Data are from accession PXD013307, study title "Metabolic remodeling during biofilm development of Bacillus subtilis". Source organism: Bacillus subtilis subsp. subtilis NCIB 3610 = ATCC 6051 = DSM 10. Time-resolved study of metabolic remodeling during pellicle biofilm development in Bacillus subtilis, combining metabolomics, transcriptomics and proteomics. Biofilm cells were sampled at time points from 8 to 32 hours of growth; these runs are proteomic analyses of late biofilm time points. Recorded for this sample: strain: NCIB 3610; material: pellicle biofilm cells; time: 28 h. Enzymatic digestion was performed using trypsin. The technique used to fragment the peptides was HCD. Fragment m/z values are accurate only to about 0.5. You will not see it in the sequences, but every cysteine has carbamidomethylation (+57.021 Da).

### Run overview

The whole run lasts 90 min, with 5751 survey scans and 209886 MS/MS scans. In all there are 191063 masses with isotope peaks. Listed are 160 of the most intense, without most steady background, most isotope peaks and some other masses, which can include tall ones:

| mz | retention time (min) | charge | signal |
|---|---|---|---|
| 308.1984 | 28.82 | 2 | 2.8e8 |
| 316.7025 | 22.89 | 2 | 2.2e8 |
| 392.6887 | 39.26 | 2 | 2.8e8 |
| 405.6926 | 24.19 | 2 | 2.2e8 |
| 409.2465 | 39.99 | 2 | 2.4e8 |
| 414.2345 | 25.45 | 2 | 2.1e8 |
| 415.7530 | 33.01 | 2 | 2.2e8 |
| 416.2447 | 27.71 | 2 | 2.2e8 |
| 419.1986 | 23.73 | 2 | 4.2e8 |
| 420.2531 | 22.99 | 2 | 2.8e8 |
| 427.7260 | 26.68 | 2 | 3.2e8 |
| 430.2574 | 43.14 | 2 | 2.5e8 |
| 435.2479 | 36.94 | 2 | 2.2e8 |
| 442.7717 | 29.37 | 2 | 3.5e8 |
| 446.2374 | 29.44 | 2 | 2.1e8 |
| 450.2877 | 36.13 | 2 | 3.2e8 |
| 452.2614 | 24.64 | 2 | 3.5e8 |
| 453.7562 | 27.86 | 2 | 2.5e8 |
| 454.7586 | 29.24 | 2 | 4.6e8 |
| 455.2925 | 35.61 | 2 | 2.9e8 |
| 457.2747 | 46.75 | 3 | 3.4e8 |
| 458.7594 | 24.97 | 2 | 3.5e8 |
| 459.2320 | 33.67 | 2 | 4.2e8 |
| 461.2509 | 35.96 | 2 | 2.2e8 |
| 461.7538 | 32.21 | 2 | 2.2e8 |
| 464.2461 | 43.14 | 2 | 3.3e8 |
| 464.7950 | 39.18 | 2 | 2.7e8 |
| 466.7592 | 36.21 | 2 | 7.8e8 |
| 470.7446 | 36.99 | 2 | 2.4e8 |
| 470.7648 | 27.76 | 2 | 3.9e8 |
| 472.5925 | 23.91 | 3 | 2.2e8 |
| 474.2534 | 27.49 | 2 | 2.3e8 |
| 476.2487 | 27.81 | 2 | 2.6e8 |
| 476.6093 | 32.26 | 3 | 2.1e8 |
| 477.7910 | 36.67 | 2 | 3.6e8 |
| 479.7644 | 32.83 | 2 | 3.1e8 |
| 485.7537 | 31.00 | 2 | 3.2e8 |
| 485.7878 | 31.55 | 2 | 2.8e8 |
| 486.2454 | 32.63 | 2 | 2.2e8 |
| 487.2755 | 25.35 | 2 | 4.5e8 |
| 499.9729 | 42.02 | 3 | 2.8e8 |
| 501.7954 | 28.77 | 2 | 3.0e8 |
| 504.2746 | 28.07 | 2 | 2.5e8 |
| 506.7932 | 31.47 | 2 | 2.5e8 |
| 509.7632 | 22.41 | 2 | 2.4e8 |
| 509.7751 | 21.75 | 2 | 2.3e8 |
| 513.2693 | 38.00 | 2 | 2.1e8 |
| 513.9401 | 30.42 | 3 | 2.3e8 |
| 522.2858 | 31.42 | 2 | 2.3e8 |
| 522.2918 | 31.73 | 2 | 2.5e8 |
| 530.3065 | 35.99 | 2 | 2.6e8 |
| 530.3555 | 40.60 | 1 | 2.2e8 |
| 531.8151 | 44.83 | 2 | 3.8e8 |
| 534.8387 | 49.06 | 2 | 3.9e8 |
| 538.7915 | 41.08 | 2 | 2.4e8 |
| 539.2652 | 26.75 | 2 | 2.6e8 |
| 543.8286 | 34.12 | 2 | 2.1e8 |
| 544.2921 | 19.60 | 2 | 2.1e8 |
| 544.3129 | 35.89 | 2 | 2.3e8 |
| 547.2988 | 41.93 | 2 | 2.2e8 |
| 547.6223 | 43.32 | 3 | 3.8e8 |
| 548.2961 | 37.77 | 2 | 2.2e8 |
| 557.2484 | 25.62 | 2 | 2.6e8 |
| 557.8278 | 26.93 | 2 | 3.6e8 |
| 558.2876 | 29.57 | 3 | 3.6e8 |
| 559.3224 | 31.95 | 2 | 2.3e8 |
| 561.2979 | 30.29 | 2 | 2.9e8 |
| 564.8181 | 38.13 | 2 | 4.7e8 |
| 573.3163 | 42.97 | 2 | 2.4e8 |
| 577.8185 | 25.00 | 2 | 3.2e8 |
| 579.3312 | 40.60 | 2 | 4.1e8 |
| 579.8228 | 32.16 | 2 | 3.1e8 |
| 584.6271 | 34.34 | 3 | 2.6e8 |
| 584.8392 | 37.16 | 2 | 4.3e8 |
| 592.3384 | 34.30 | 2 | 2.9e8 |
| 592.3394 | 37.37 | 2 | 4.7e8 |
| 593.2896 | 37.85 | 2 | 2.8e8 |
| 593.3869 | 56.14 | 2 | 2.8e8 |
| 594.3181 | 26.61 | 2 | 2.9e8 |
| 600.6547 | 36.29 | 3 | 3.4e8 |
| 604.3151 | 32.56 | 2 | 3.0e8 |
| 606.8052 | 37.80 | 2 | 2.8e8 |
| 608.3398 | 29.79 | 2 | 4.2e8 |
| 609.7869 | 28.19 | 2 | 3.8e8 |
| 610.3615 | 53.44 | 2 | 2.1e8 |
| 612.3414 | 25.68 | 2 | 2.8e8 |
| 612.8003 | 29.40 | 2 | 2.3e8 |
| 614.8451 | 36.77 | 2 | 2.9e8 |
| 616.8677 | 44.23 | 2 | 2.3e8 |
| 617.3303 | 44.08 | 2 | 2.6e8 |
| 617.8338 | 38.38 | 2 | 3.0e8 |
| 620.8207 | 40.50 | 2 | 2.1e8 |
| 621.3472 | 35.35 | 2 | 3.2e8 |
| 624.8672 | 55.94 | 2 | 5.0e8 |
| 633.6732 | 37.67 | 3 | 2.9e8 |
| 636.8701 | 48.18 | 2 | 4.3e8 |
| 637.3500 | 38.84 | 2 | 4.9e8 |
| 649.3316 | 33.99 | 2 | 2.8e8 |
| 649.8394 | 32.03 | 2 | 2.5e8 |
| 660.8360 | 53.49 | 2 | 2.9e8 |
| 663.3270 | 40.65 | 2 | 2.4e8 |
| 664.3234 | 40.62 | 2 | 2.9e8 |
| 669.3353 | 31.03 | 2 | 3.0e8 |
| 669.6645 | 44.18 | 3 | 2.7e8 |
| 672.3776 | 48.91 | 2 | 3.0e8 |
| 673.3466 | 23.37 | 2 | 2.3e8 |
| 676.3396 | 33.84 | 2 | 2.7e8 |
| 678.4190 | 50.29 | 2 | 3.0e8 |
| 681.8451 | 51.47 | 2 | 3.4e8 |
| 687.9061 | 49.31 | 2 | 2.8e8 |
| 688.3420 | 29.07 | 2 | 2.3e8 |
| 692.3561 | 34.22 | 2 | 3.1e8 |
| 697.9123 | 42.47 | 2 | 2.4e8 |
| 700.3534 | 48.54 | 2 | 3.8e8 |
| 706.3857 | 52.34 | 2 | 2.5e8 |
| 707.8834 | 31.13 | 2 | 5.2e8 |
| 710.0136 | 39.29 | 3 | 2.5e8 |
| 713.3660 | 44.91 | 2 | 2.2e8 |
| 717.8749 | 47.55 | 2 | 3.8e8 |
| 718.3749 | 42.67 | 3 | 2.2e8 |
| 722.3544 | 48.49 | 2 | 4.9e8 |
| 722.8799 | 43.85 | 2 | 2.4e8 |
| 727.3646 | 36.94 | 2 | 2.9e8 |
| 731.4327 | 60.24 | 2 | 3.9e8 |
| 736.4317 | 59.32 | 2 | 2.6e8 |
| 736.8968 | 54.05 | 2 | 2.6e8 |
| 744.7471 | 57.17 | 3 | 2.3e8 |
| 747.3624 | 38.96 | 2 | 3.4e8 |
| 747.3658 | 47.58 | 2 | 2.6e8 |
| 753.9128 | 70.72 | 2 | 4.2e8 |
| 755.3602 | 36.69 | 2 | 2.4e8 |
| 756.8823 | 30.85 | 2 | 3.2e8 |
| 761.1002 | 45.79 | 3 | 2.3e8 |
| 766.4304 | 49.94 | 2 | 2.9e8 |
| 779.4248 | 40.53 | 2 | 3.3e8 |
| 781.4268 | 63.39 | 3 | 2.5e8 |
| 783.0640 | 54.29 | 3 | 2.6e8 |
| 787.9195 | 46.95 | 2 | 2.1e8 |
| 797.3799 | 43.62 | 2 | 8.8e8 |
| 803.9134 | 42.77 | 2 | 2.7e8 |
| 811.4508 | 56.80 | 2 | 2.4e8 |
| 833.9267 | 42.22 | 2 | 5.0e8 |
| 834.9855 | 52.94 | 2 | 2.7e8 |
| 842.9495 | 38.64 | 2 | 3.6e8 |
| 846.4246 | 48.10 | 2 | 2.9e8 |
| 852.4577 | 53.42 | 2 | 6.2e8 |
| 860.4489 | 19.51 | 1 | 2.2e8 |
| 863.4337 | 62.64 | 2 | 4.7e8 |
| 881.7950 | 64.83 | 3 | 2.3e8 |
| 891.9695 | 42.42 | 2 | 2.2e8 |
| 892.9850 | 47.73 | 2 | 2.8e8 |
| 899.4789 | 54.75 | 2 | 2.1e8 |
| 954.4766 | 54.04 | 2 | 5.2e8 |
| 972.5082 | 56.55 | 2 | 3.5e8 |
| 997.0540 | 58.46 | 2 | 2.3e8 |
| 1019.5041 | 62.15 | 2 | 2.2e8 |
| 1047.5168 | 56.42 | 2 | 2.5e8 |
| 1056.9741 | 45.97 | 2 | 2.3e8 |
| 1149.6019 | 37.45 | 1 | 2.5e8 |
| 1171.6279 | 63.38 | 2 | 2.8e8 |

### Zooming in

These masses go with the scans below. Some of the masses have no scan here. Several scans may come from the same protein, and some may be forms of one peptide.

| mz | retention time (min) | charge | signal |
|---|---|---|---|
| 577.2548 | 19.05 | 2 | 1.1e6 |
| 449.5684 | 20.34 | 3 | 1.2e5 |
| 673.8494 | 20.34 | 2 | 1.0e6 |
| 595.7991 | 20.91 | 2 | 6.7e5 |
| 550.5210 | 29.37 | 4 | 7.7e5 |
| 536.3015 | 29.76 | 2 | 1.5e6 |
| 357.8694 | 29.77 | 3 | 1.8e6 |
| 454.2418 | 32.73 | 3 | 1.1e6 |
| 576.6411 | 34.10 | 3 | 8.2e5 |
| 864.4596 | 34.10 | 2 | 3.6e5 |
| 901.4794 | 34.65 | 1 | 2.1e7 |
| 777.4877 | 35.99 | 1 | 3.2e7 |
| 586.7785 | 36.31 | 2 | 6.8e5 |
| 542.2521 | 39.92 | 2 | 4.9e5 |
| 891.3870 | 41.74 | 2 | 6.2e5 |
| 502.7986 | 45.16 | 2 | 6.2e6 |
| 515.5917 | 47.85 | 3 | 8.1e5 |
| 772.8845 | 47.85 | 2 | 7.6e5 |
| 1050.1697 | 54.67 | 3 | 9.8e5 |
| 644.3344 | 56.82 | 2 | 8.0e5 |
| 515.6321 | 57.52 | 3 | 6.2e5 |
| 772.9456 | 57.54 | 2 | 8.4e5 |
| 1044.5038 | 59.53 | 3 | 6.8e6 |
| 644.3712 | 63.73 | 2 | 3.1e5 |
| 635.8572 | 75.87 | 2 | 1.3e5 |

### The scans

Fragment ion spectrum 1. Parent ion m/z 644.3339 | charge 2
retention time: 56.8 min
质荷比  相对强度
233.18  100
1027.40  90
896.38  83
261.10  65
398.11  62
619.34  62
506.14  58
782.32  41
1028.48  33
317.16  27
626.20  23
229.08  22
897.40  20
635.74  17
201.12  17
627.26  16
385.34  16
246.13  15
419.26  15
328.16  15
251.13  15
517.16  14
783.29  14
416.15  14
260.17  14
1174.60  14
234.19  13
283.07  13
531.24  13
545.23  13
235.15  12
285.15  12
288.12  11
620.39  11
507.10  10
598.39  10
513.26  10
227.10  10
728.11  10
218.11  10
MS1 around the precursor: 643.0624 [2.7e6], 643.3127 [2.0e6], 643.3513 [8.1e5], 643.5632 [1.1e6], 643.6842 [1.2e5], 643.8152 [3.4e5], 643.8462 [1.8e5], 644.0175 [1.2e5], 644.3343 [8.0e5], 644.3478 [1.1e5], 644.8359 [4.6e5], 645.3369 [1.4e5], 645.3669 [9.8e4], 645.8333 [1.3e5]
Peptide matches:
1. LFMNYLSMIR, 99%
From: Uncharacterized protein (zpbO, S5DW22)
Annotation:
233.18: a2
261.10: b2
288.12: y2
419.26: y3
506.14: b4 or y4
619.34: y5
620.39: y5 isotope
782.32: y6
783.29: y6 isotope
896.38: y7
897.40: y7 isotope
1027.40: y8
1028.48: y8 isotope
1174.60: y9

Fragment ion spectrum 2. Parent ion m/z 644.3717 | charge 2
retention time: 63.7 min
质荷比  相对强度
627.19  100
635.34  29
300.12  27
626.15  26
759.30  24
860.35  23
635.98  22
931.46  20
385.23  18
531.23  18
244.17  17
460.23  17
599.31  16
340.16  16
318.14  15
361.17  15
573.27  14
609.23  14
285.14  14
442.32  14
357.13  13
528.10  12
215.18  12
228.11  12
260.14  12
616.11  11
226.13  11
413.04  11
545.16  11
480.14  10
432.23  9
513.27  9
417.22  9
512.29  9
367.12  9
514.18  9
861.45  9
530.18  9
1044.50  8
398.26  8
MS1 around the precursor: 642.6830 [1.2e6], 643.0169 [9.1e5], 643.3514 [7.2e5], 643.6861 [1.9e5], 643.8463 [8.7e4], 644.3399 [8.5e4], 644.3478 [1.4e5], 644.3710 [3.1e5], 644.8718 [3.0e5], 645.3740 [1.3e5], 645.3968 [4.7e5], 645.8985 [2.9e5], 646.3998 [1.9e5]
Peptide matches:
1. QDLATWLSLLK, 99%
From: Putative teichuronic acid biosynthesis glycosyltransferase TuaG (tuaG, O32268)
Annotation:
260.14: y2
340.16: b3-NH3
357.13: b3
460.23: y4
573.27: y5
635.34: prec-H2O^2
759.30: y6
860.35: y7
861.45: y7 isotope
931.46: y8
1044.50: y9

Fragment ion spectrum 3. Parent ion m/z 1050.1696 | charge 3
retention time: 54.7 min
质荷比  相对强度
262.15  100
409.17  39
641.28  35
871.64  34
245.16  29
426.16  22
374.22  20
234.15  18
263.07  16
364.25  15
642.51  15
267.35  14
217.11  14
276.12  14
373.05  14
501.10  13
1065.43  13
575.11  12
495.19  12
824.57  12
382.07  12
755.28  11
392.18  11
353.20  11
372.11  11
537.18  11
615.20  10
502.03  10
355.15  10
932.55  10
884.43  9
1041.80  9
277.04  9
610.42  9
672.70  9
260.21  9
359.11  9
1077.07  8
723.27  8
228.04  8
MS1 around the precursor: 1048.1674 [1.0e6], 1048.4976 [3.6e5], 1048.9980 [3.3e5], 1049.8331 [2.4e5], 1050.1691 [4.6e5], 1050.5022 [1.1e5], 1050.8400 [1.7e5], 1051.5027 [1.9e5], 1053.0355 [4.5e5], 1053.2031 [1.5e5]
Peptide matches:
1. FNFQPM[Oxidation]NTDEFINAVHDLNENPGINIK picked at isotope +1, 85%
From: Uncharacterized protein (zpbO, S5DW22)
Annotation:
234.15: a2
245.16: b2-NH3
260.21: y2
262.15: b2
374.22: y3
392.18: b3-NH3
409.17: b3
537.18: b4
641.28: y6
755.28: y7
824.57: y15^2
884.43: y8

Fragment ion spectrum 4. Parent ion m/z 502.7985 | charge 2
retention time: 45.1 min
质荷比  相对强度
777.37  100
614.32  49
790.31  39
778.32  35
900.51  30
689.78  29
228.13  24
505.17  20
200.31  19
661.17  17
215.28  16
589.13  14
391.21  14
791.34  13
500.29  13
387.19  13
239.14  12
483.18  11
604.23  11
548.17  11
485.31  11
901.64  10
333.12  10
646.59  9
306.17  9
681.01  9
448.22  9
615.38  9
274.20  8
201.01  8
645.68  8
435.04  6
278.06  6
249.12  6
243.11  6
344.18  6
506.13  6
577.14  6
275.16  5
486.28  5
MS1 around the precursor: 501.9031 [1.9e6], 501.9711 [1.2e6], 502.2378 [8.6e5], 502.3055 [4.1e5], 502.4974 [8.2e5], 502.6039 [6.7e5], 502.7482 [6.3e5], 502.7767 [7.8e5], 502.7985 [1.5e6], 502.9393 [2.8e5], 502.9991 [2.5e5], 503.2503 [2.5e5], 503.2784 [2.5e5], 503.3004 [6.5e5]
Peptide matches:
1. NLYNLIVR, 99%
From: Uncharacterized protein (zpbO, S5DW22)
Annotation:
228.13: b2
274.20: y2
387.19: y3
391.21: b3
500.29: y4
505.17: b4
506.13: b4 isotope
614.32: y5
615.38: y5 isotope
777.37: y6
778.32: y6 isotope

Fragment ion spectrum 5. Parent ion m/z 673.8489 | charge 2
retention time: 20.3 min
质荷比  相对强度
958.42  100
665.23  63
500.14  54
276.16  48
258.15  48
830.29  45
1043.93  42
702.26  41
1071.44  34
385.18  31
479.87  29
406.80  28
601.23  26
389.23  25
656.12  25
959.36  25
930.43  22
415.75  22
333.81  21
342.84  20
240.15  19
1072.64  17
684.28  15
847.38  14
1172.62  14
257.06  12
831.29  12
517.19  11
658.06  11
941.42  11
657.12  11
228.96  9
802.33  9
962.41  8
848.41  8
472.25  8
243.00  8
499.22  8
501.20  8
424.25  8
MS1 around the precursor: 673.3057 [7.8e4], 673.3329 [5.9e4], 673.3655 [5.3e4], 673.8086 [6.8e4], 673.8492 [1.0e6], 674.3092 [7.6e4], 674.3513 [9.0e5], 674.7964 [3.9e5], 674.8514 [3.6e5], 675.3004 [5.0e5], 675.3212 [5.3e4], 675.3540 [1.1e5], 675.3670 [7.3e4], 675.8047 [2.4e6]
Peptide matches:
1. RLDDTTQQIEK, 99%
From: Replication initiation control protein YabA (yabA, P37542)
Annotation:
276.16: y2
385.18: b3
389.23: y3
424.25: y7^2
472.25: a4
479.87: b8^2
499.22: y4-H2O
500.14: b4
501.20: b4 isotope
517.19: y4
601.23: b5
684.28: b6-H2O
702.26: b6
802.33: a7
830.29: b7
831.29: b7 isotope
847.38: y7
848.41: y7 isotope
930.43: a8
941.42: b8-NH3
958.42: b8
959.36: b8 isotope
962.41: y8
1071.44: b9
1072.64: b9 isotope
1172.62: y10-H2O or a10

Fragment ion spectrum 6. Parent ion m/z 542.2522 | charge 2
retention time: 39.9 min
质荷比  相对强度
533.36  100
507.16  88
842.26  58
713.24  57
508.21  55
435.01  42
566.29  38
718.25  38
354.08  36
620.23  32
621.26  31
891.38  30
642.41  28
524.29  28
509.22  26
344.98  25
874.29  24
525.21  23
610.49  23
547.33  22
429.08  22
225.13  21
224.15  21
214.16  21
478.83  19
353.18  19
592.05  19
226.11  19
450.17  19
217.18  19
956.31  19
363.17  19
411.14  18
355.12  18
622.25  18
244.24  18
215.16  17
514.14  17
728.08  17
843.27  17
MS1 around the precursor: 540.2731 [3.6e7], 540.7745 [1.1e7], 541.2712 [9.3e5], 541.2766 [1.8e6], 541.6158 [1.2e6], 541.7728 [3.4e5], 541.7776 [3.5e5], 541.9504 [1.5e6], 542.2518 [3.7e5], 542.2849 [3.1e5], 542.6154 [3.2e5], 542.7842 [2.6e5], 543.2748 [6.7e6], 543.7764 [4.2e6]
Peptide matches:
1. QLEFMMER, 95%
From: Putative teichuronic acid biosynthesis glycosyltransferase TuaG (tuaG, O32268)
Annotation:
214.16: a2
224.15: b2-H2O
225.13: b2-NH3
353.18: b3-H2O
354.08: b3-NH3
435.01: y3
533.36: prec-H2O^2
566.29: y4
713.24: y5
842.26: y6
843.27: y6 isotope
891.38: b7-H2O

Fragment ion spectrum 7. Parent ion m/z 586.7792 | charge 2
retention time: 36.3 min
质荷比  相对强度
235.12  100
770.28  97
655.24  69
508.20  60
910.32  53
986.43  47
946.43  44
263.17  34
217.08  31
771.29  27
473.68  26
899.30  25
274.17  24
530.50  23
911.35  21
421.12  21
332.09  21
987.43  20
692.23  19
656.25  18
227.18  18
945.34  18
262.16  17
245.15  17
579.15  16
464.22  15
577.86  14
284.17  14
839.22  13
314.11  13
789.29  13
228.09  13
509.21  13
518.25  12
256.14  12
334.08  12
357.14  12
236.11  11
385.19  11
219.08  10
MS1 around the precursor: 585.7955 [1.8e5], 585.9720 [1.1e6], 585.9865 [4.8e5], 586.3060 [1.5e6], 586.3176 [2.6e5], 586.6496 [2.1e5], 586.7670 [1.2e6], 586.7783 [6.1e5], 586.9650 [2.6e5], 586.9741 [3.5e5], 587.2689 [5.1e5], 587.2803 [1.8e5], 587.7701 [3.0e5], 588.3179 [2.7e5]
Peptide matches:
1. YVAFLDSDDK, 99%
From: Putative teichuronic acid biosynthesis glycosyltransferase TuaG (tuaG, O32268)
Annotation:
235.12: a2
245.15: b2-H2O or y2-NH3
262.16: y2
263.17: b2
334.08: b3
464.22: y4
577.86: prec-H2O^2
579.15: y5
692.23: y6
839.22: y7
910.32: y8

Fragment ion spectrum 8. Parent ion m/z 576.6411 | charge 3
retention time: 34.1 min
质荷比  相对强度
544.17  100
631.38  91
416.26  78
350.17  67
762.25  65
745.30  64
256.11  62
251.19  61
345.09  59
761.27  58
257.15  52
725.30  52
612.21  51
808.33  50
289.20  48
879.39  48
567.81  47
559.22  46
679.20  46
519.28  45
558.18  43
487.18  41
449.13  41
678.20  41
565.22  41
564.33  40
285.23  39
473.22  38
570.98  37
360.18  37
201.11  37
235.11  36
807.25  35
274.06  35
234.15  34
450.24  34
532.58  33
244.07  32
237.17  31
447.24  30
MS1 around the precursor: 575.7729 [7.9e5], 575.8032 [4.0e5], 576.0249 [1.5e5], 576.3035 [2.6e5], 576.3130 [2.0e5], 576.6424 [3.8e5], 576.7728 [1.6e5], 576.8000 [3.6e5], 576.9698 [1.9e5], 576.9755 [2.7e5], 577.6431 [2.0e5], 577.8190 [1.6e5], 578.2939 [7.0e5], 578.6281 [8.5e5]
Peptide matches:
1. IHVVYLEENSGAAVAR, 99%
From: Putative teichuronic acid biosynthesis glycosyltransferase TuaG (tuaG, O32268)
Annotation:
345.09: y3
350.17: b3
416.26: y4
449.13: b4
487.18: y5
544.17: y6
559.22: y11^2
612.21: b5
631.38: y7
725.30: b6
745.30: y8
808.33: y15^2

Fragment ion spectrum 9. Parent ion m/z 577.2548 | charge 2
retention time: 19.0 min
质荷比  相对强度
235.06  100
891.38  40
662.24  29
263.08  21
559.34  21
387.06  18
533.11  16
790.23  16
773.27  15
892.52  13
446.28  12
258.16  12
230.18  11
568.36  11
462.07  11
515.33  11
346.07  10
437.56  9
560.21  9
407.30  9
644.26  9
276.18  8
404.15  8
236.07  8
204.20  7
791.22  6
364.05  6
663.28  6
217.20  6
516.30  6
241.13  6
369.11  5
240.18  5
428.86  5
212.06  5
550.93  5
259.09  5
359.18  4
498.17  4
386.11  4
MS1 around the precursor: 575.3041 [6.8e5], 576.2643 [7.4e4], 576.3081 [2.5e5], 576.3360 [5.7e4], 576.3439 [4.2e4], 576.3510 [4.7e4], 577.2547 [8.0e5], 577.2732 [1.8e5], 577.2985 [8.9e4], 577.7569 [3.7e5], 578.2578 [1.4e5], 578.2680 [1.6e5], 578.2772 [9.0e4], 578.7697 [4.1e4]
Peptide matches:
1. DFTQEEQEK, 99%
From: Uncharacterized protein (zpbO, S5DW22)
Annotation:
235.06: a2
258.16: y2-H2O or y4-H2O^2
263.08: b2
276.18: y2
346.07: b3-H2O
364.05: b3
386.11: y3-H2O
404.15: y3
446.28: y7^2
533.11: y4
568.36: prec-H2O^2
644.26: y5-H2O
662.24: y5
663.28: y5 isotope
773.27: y6-NH3
790.23: y6
791.22: y6 isotope
891.38: y7
892.52: y7 isotope

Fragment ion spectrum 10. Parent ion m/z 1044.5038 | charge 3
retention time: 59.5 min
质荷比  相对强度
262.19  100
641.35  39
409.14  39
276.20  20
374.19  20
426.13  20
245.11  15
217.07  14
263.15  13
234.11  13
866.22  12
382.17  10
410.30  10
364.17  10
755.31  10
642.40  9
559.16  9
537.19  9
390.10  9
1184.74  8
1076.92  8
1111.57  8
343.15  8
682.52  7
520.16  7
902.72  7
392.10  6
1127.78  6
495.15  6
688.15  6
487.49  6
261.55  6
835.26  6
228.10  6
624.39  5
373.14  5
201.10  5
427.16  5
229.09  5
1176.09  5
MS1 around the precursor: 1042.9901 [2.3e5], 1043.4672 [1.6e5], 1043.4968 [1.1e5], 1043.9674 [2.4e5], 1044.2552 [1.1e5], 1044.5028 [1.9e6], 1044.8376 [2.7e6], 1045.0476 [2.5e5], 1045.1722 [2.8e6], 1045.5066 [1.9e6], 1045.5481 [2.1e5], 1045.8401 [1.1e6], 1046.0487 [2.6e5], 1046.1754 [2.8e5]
Peptide matches:
1. FNFQPMNTDEFINAVHDLNENPGINIK, 90%
From: Uncharacterized protein (zpbO, S5DW22)
Annotation:
234.11: a2
245.11: b2-NH3
262.19: b2
374.19: y3
392.10: b3-NH3
409.14: b3
410.30: b3 isotope
520.16: b4-NH3
537.19: b4
624.39: y6-NH3
641.35: y6
642.40: y6 isotope
682.52: y12^2
755.31: y7
835.26: b14^2
1076.92: y19^2
1111.57: y10

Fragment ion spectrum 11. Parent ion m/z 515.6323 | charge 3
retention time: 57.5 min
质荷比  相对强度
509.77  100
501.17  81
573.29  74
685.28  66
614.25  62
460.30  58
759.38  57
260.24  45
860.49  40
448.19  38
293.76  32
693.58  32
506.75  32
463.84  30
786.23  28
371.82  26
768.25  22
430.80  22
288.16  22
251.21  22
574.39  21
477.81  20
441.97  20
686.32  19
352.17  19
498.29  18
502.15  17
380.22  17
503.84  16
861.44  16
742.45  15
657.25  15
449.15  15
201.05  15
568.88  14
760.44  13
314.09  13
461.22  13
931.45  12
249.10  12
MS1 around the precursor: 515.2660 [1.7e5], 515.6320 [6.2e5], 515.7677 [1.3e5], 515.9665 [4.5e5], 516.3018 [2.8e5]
Relative to scan 2, the neutral mass is about 257.15 Da heavier. Recurring here: scan 2's y2, y4, y5, y6, y7 and y8. Moved by the same mass: scan 2's b3 to 614.25 (b5 here).
Peptide matches:
1. TRQDLATWLSLLK, 99%
From: Putative teichuronic acid biosynthesis glycosyltransferase TuaG (tuaG, O32268)
Annotation:
251.21: b4^2
260.24: y2
380.22: y6^2
430.80: y7^2
460.30: y4
461.22: y4 isotope
477.81: b8-H2O^2
501.17: b4
502.15: b4 isotope
509.77: prec-H2O^3
573.29: y5
574.39: y5 isotope
614.25: b5
685.28: b6
686.32: b6 isotope
759.38: y6
760.44: y6 isotope
786.23: b7
860.49: y7
861.44: y7 isotope
931.45: y8

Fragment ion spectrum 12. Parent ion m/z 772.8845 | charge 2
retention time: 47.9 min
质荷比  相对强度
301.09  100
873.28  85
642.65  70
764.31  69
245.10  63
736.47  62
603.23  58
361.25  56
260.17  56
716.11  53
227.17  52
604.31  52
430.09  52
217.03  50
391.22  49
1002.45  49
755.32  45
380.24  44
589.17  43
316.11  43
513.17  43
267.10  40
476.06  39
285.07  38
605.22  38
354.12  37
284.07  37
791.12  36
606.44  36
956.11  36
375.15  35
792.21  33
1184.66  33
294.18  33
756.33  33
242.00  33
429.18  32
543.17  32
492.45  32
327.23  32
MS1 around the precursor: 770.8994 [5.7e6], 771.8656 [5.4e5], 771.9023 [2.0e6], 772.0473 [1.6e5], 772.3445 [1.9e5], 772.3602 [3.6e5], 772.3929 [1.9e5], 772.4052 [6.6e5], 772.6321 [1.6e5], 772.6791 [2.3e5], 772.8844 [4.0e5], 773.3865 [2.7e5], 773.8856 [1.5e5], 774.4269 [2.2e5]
Peptide matches:
1. NGEELEHFLDTIK, 99%
From: Uncharacterized protein (zpbO, S5DW22)
Annotation:
260.17: y2
284.07: b3-NH3
301.09: b3
361.25: y3
430.09: b4
476.06: y4
543.17: b5
589.17: y5
716.11: y12^2
736.47: y6
873.28: y7
1002.45: y8

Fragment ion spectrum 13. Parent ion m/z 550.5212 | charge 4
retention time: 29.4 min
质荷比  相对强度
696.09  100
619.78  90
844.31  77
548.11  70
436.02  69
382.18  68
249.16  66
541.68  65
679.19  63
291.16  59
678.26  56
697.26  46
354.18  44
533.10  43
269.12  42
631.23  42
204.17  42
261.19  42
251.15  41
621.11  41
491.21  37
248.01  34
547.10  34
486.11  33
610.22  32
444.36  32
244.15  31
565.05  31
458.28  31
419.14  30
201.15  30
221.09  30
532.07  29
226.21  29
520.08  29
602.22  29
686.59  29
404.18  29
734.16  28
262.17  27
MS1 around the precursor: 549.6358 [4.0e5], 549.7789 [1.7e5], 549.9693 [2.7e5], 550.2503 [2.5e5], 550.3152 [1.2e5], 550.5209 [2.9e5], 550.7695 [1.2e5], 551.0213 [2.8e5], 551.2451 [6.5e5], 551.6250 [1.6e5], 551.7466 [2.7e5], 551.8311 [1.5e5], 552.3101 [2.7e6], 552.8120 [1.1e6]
Peptide matches:
1. QHIGEMIEENHHLQLENK, 90%
From: Replication initiation control protein YabA (yabA, P37542)
Annotation:
261.19: y2
436.02: b4
565.05: b5
631.23: y5
686.59: y11-H2O^2
696.09: b6 or y11^2

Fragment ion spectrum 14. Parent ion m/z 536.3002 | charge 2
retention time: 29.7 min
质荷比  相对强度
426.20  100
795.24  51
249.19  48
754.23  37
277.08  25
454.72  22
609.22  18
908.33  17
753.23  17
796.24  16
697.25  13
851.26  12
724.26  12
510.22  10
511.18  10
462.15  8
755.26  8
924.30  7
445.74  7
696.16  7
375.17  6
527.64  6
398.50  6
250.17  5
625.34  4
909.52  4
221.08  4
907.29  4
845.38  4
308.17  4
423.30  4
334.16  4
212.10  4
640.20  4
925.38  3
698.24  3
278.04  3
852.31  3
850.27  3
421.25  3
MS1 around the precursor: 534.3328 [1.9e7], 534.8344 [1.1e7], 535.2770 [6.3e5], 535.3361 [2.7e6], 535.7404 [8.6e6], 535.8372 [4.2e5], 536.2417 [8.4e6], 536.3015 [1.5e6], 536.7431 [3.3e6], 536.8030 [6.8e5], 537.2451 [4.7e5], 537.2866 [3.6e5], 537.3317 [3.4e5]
Peptide matches:
1. YLGLHINNK, 99%
From: Uncharacterized protein (zpbO, S5DW22)
Annotation:
249.19: a2
277.08: b2
334.16: b3
375.17: y3
454.72: y8^2
625.34: y5
697.25: b6
698.24: b6 isotope
795.24: y7
796.24: y7 isotope
907.29: b8-H2O
908.33: y8 or b8-NH3

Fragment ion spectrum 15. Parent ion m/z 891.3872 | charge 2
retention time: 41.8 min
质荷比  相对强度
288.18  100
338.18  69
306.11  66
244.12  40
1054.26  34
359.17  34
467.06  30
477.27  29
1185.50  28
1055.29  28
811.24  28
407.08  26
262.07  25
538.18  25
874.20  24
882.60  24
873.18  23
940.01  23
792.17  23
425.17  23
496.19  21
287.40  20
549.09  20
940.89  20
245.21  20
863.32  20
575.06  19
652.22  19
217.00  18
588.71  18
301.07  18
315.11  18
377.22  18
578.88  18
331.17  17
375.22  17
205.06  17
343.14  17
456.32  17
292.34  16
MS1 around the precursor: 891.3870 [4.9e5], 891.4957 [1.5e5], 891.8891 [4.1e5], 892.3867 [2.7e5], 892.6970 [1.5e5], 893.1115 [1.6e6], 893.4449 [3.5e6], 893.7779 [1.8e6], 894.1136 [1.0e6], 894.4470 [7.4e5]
Peptide matches:
1. GFTAYGMNECLAEYR, 99%
From: Putative teichuronic acid biosynthesis glycosyltransferase TuaG (tuaG, O32268)
Annotation:
205.06: b2
288.18: b3-H2O
306.11: b3
338.18: y2
359.17: b4-H2O
377.22: b4
467.06: y3
538.18: y4
811.24: y6
882.60: prec-H2O^2
1054.26: y8
1055.29: y8 isotope
1185.50: y9

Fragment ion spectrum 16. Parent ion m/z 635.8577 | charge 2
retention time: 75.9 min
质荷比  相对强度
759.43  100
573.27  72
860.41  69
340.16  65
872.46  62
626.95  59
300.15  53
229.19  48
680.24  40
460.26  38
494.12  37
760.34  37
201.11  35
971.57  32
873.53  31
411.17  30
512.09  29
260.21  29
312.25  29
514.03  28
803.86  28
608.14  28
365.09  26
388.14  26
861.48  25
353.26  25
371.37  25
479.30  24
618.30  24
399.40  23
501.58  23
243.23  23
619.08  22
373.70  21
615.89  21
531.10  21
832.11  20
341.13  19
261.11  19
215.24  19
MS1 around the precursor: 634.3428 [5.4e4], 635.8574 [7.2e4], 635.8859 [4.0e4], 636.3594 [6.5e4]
Relative to scan 2, this peptide measures about 17.03 Da lighter. Recurring here: scan 2's y2, y4, y5, y6 and y7. Moved by the same mass: that scan's b3 to 340.16.
Peptide matches:
1. [Gln->pyro-Glu]-QDLATWLSLLK, 99%
From: Putative teichuronic acid biosynthesis glycosyltransferase TuaG (tuaG, O32268)
Annotation:
260.21: y2
312.25: a3
340.16: b3
371.37: y6-H2O^2
411.17: b4
460.26: y4
494.12: b5-H2O
512.09: b5
573.27: y5
626.95: prec-H2O^2
680.24: b6-H2O
759.43: y6
760.34: y6 isotope
860.41: y7
861.48: y7 isotope

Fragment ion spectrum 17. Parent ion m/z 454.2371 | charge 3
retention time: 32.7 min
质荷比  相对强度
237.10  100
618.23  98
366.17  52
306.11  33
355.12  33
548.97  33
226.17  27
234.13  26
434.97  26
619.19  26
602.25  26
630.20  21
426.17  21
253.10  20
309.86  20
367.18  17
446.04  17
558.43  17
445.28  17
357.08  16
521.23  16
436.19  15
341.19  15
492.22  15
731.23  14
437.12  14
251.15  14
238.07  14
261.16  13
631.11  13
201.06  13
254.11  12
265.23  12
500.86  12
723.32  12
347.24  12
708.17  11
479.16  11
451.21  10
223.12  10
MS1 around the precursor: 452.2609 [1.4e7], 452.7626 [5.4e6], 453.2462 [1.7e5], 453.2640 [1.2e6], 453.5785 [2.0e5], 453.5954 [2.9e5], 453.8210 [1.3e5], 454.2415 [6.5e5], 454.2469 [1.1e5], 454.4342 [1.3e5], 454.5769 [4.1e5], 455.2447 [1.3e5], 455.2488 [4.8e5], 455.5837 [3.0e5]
Peptide matches:
1. TYIDHIPSSLSK, 90%
From: Uncharacterized protein (zpbO, S5DW22)
Annotation:
234.13: y2
237.10: a2
261.16: y5^2
309.86: y6^2
347.24: y3
366.17: y7^2
434.97: y8^2
492.22: y9^2
521.23: y5
548.97: y10^2
602.25: a5
618.23: y6
619.19: y6 isotope
630.20: b5

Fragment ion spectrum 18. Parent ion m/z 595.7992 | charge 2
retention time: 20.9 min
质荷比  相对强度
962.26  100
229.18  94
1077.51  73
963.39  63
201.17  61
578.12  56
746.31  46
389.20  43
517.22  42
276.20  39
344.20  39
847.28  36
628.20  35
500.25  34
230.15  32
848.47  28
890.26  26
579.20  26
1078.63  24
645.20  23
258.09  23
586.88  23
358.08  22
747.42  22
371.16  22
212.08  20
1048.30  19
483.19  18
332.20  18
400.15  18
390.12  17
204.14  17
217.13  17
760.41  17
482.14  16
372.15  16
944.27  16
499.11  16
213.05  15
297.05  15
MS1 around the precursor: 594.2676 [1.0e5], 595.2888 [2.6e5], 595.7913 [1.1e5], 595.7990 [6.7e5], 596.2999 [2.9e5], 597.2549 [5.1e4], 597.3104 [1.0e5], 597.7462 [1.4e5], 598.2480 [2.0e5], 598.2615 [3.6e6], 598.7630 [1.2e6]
Compared with scan 5, this peptide measures about 156.10 Da lighter. The peaks in common include that scan's y2, y3, y4, y7 and y8. Moved by the same mass: scan 5's b3 to 229.18 (b2 here), b4 to 344.20 (b3 here).
Peptide matches:
1. LDDTTQQIEK, 99%
From: Replication initiation control protein YabA (yabA, P37542)
Annotation:
201.17: a2
229.18: b2
258.09: y2-H2O
276.20: y2
344.20: b3
371.16: y3-H2O
389.20: y3
482.14: y8^2
499.11: y4-H2O
517.22: y4
586.88: prec-H2O^2
645.20: y5
746.31: y6
747.42: y6 isotope
847.28: y7
962.26: y8
963.39: y8 isotope
1077.51: y9
1078.63: y9 isotope

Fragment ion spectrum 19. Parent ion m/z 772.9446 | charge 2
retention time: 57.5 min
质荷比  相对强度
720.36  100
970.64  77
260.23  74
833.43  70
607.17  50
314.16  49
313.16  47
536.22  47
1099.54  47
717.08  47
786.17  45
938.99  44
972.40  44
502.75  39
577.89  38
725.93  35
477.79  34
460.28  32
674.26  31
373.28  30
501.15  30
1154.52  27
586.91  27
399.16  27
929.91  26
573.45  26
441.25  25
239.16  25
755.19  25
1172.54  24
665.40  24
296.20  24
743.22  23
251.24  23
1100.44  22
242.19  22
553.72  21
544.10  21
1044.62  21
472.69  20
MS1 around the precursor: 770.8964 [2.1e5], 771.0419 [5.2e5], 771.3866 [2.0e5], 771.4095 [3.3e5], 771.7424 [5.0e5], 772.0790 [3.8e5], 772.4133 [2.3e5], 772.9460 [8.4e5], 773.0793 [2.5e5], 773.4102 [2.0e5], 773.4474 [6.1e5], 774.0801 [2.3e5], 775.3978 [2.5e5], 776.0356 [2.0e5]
Same neutral mass as scan 11, at another charge and at about the same time. Shared peaks include that scan's b4, y2, y4 and y5.
Peptide matches:
1. TRQDLATWLSLLK, 99%
From: Putative teichuronic acid biosynthesis glycosyltransferase TuaG (tuaG, O32268)
Annotation:
242.19: y2-H2O
260.23: y2
373.28: y3
460.28: y4
501.15: b4
573.45: y5
586.91: b10^2
972.40: b8
1044.62: y9
1154.52: b10-H2O
1172.54: b10

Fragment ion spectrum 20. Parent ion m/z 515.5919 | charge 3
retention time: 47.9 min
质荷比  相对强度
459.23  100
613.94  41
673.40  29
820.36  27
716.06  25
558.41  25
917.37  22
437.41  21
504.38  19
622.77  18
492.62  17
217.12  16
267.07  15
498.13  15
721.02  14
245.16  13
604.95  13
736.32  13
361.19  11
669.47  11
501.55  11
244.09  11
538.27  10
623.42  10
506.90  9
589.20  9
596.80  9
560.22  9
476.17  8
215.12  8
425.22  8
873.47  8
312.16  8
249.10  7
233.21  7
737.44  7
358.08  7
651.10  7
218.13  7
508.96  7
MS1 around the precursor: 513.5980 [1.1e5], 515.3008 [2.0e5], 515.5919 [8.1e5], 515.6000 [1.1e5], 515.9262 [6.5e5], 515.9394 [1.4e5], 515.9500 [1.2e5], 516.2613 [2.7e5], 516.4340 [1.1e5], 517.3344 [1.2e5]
The same neutral mass as scan 12, at another charge and at about the same time. Recurring here: scan 12's y3, y4, y5, y6, y7 and y12^2.
Peptide matches:
1. NGEELEHFLDTIK, 99%
From: Uncharacterized protein (zpbO, S5DW22)
Annotation:
361.19: y3
437.41: y7^2
476.17: y4
558.41: y9^2
589.20: y5
613.94: y10-H2O^2
622.77: y10^2
716.06: y12^2
736.32: y6
737.44: y6 isotope
873.47: y7

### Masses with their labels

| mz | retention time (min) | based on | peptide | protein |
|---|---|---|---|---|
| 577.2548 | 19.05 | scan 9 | DFTQEEQEK | zpbO |
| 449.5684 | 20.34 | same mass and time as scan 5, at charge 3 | RLDDTTQQIEK | yabA |
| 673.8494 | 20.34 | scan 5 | RLDDTTQQIEK | yabA |
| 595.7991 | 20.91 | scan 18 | LDDTTQQIEK | yabA |
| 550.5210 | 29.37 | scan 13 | QHIGEMIEENHHLQLENK | yabA |
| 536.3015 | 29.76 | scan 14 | YLGLHINNK | zpbO |
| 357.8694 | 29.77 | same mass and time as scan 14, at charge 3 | YLGLHINNK | zpbO |
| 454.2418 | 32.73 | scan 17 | TYIDHIPSSLSK | zpbO |
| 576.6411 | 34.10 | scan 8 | IHVVYLEENSGAAVAR | tuaG |
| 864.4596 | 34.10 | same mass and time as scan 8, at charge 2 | IHVVYLEENSGAAVAR | tuaG |
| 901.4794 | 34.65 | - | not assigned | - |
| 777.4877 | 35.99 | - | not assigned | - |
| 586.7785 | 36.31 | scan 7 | YVAFLDSDDK | tuaG |
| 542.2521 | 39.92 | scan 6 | QLEFMMER | tuaG |
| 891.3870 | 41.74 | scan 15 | GFTAYGMNECLAEYR | tuaG |
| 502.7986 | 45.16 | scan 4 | NLYNLIVR | zpbO |
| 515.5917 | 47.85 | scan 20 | NGEELEHFLDTIK | zpbO |
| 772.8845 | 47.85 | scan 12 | NGEELEHFLDTIK | zpbO |
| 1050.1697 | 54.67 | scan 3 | FNFQPM[Oxidation]NTDEFINAVHDLNENPGINIK picked at isotope +1 | zpbO |
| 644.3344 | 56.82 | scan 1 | LFMNYLSMIR | zpbO |
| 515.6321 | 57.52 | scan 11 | TRQDLATWLSLLK | tuaG |
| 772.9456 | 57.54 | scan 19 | TRQDLATWLSLLK | tuaG |
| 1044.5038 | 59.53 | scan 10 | FNFQPMNTDEFINAVHDLNENPGINIK | zpbO |
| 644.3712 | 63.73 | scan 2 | QDLATWLSLLK | tuaG |
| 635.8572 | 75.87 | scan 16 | [Gln->pyro-Glu]-QDLATWLSLLK | tuaG |

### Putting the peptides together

- Scans 1, 3, 4, 9, 10, 12, 14, 17 and 20: 7 peptides of Uncharacterized protein (zpbO, S5DW22). These scans cover residues 23-31, 38-67, 87-108 and 250-276 of its 279 residues.
- Scans 2, 6, 7, 8, 11, 15, 16 and 19: 6 peptides of Putative teichuronic acid biosynthesis glycosyltransferase TuaG (tuaG, O32268). These scans cover residues 63-78, 89-98, 107-114, 176-188 and 190-204 of its 252 residues.
- Scans 5, 13 and 18: 3 peptides of Replication initiation control protein YabA (yabA, P37542). These scans cover residues 29-46 and 51-61 of its 119 residues.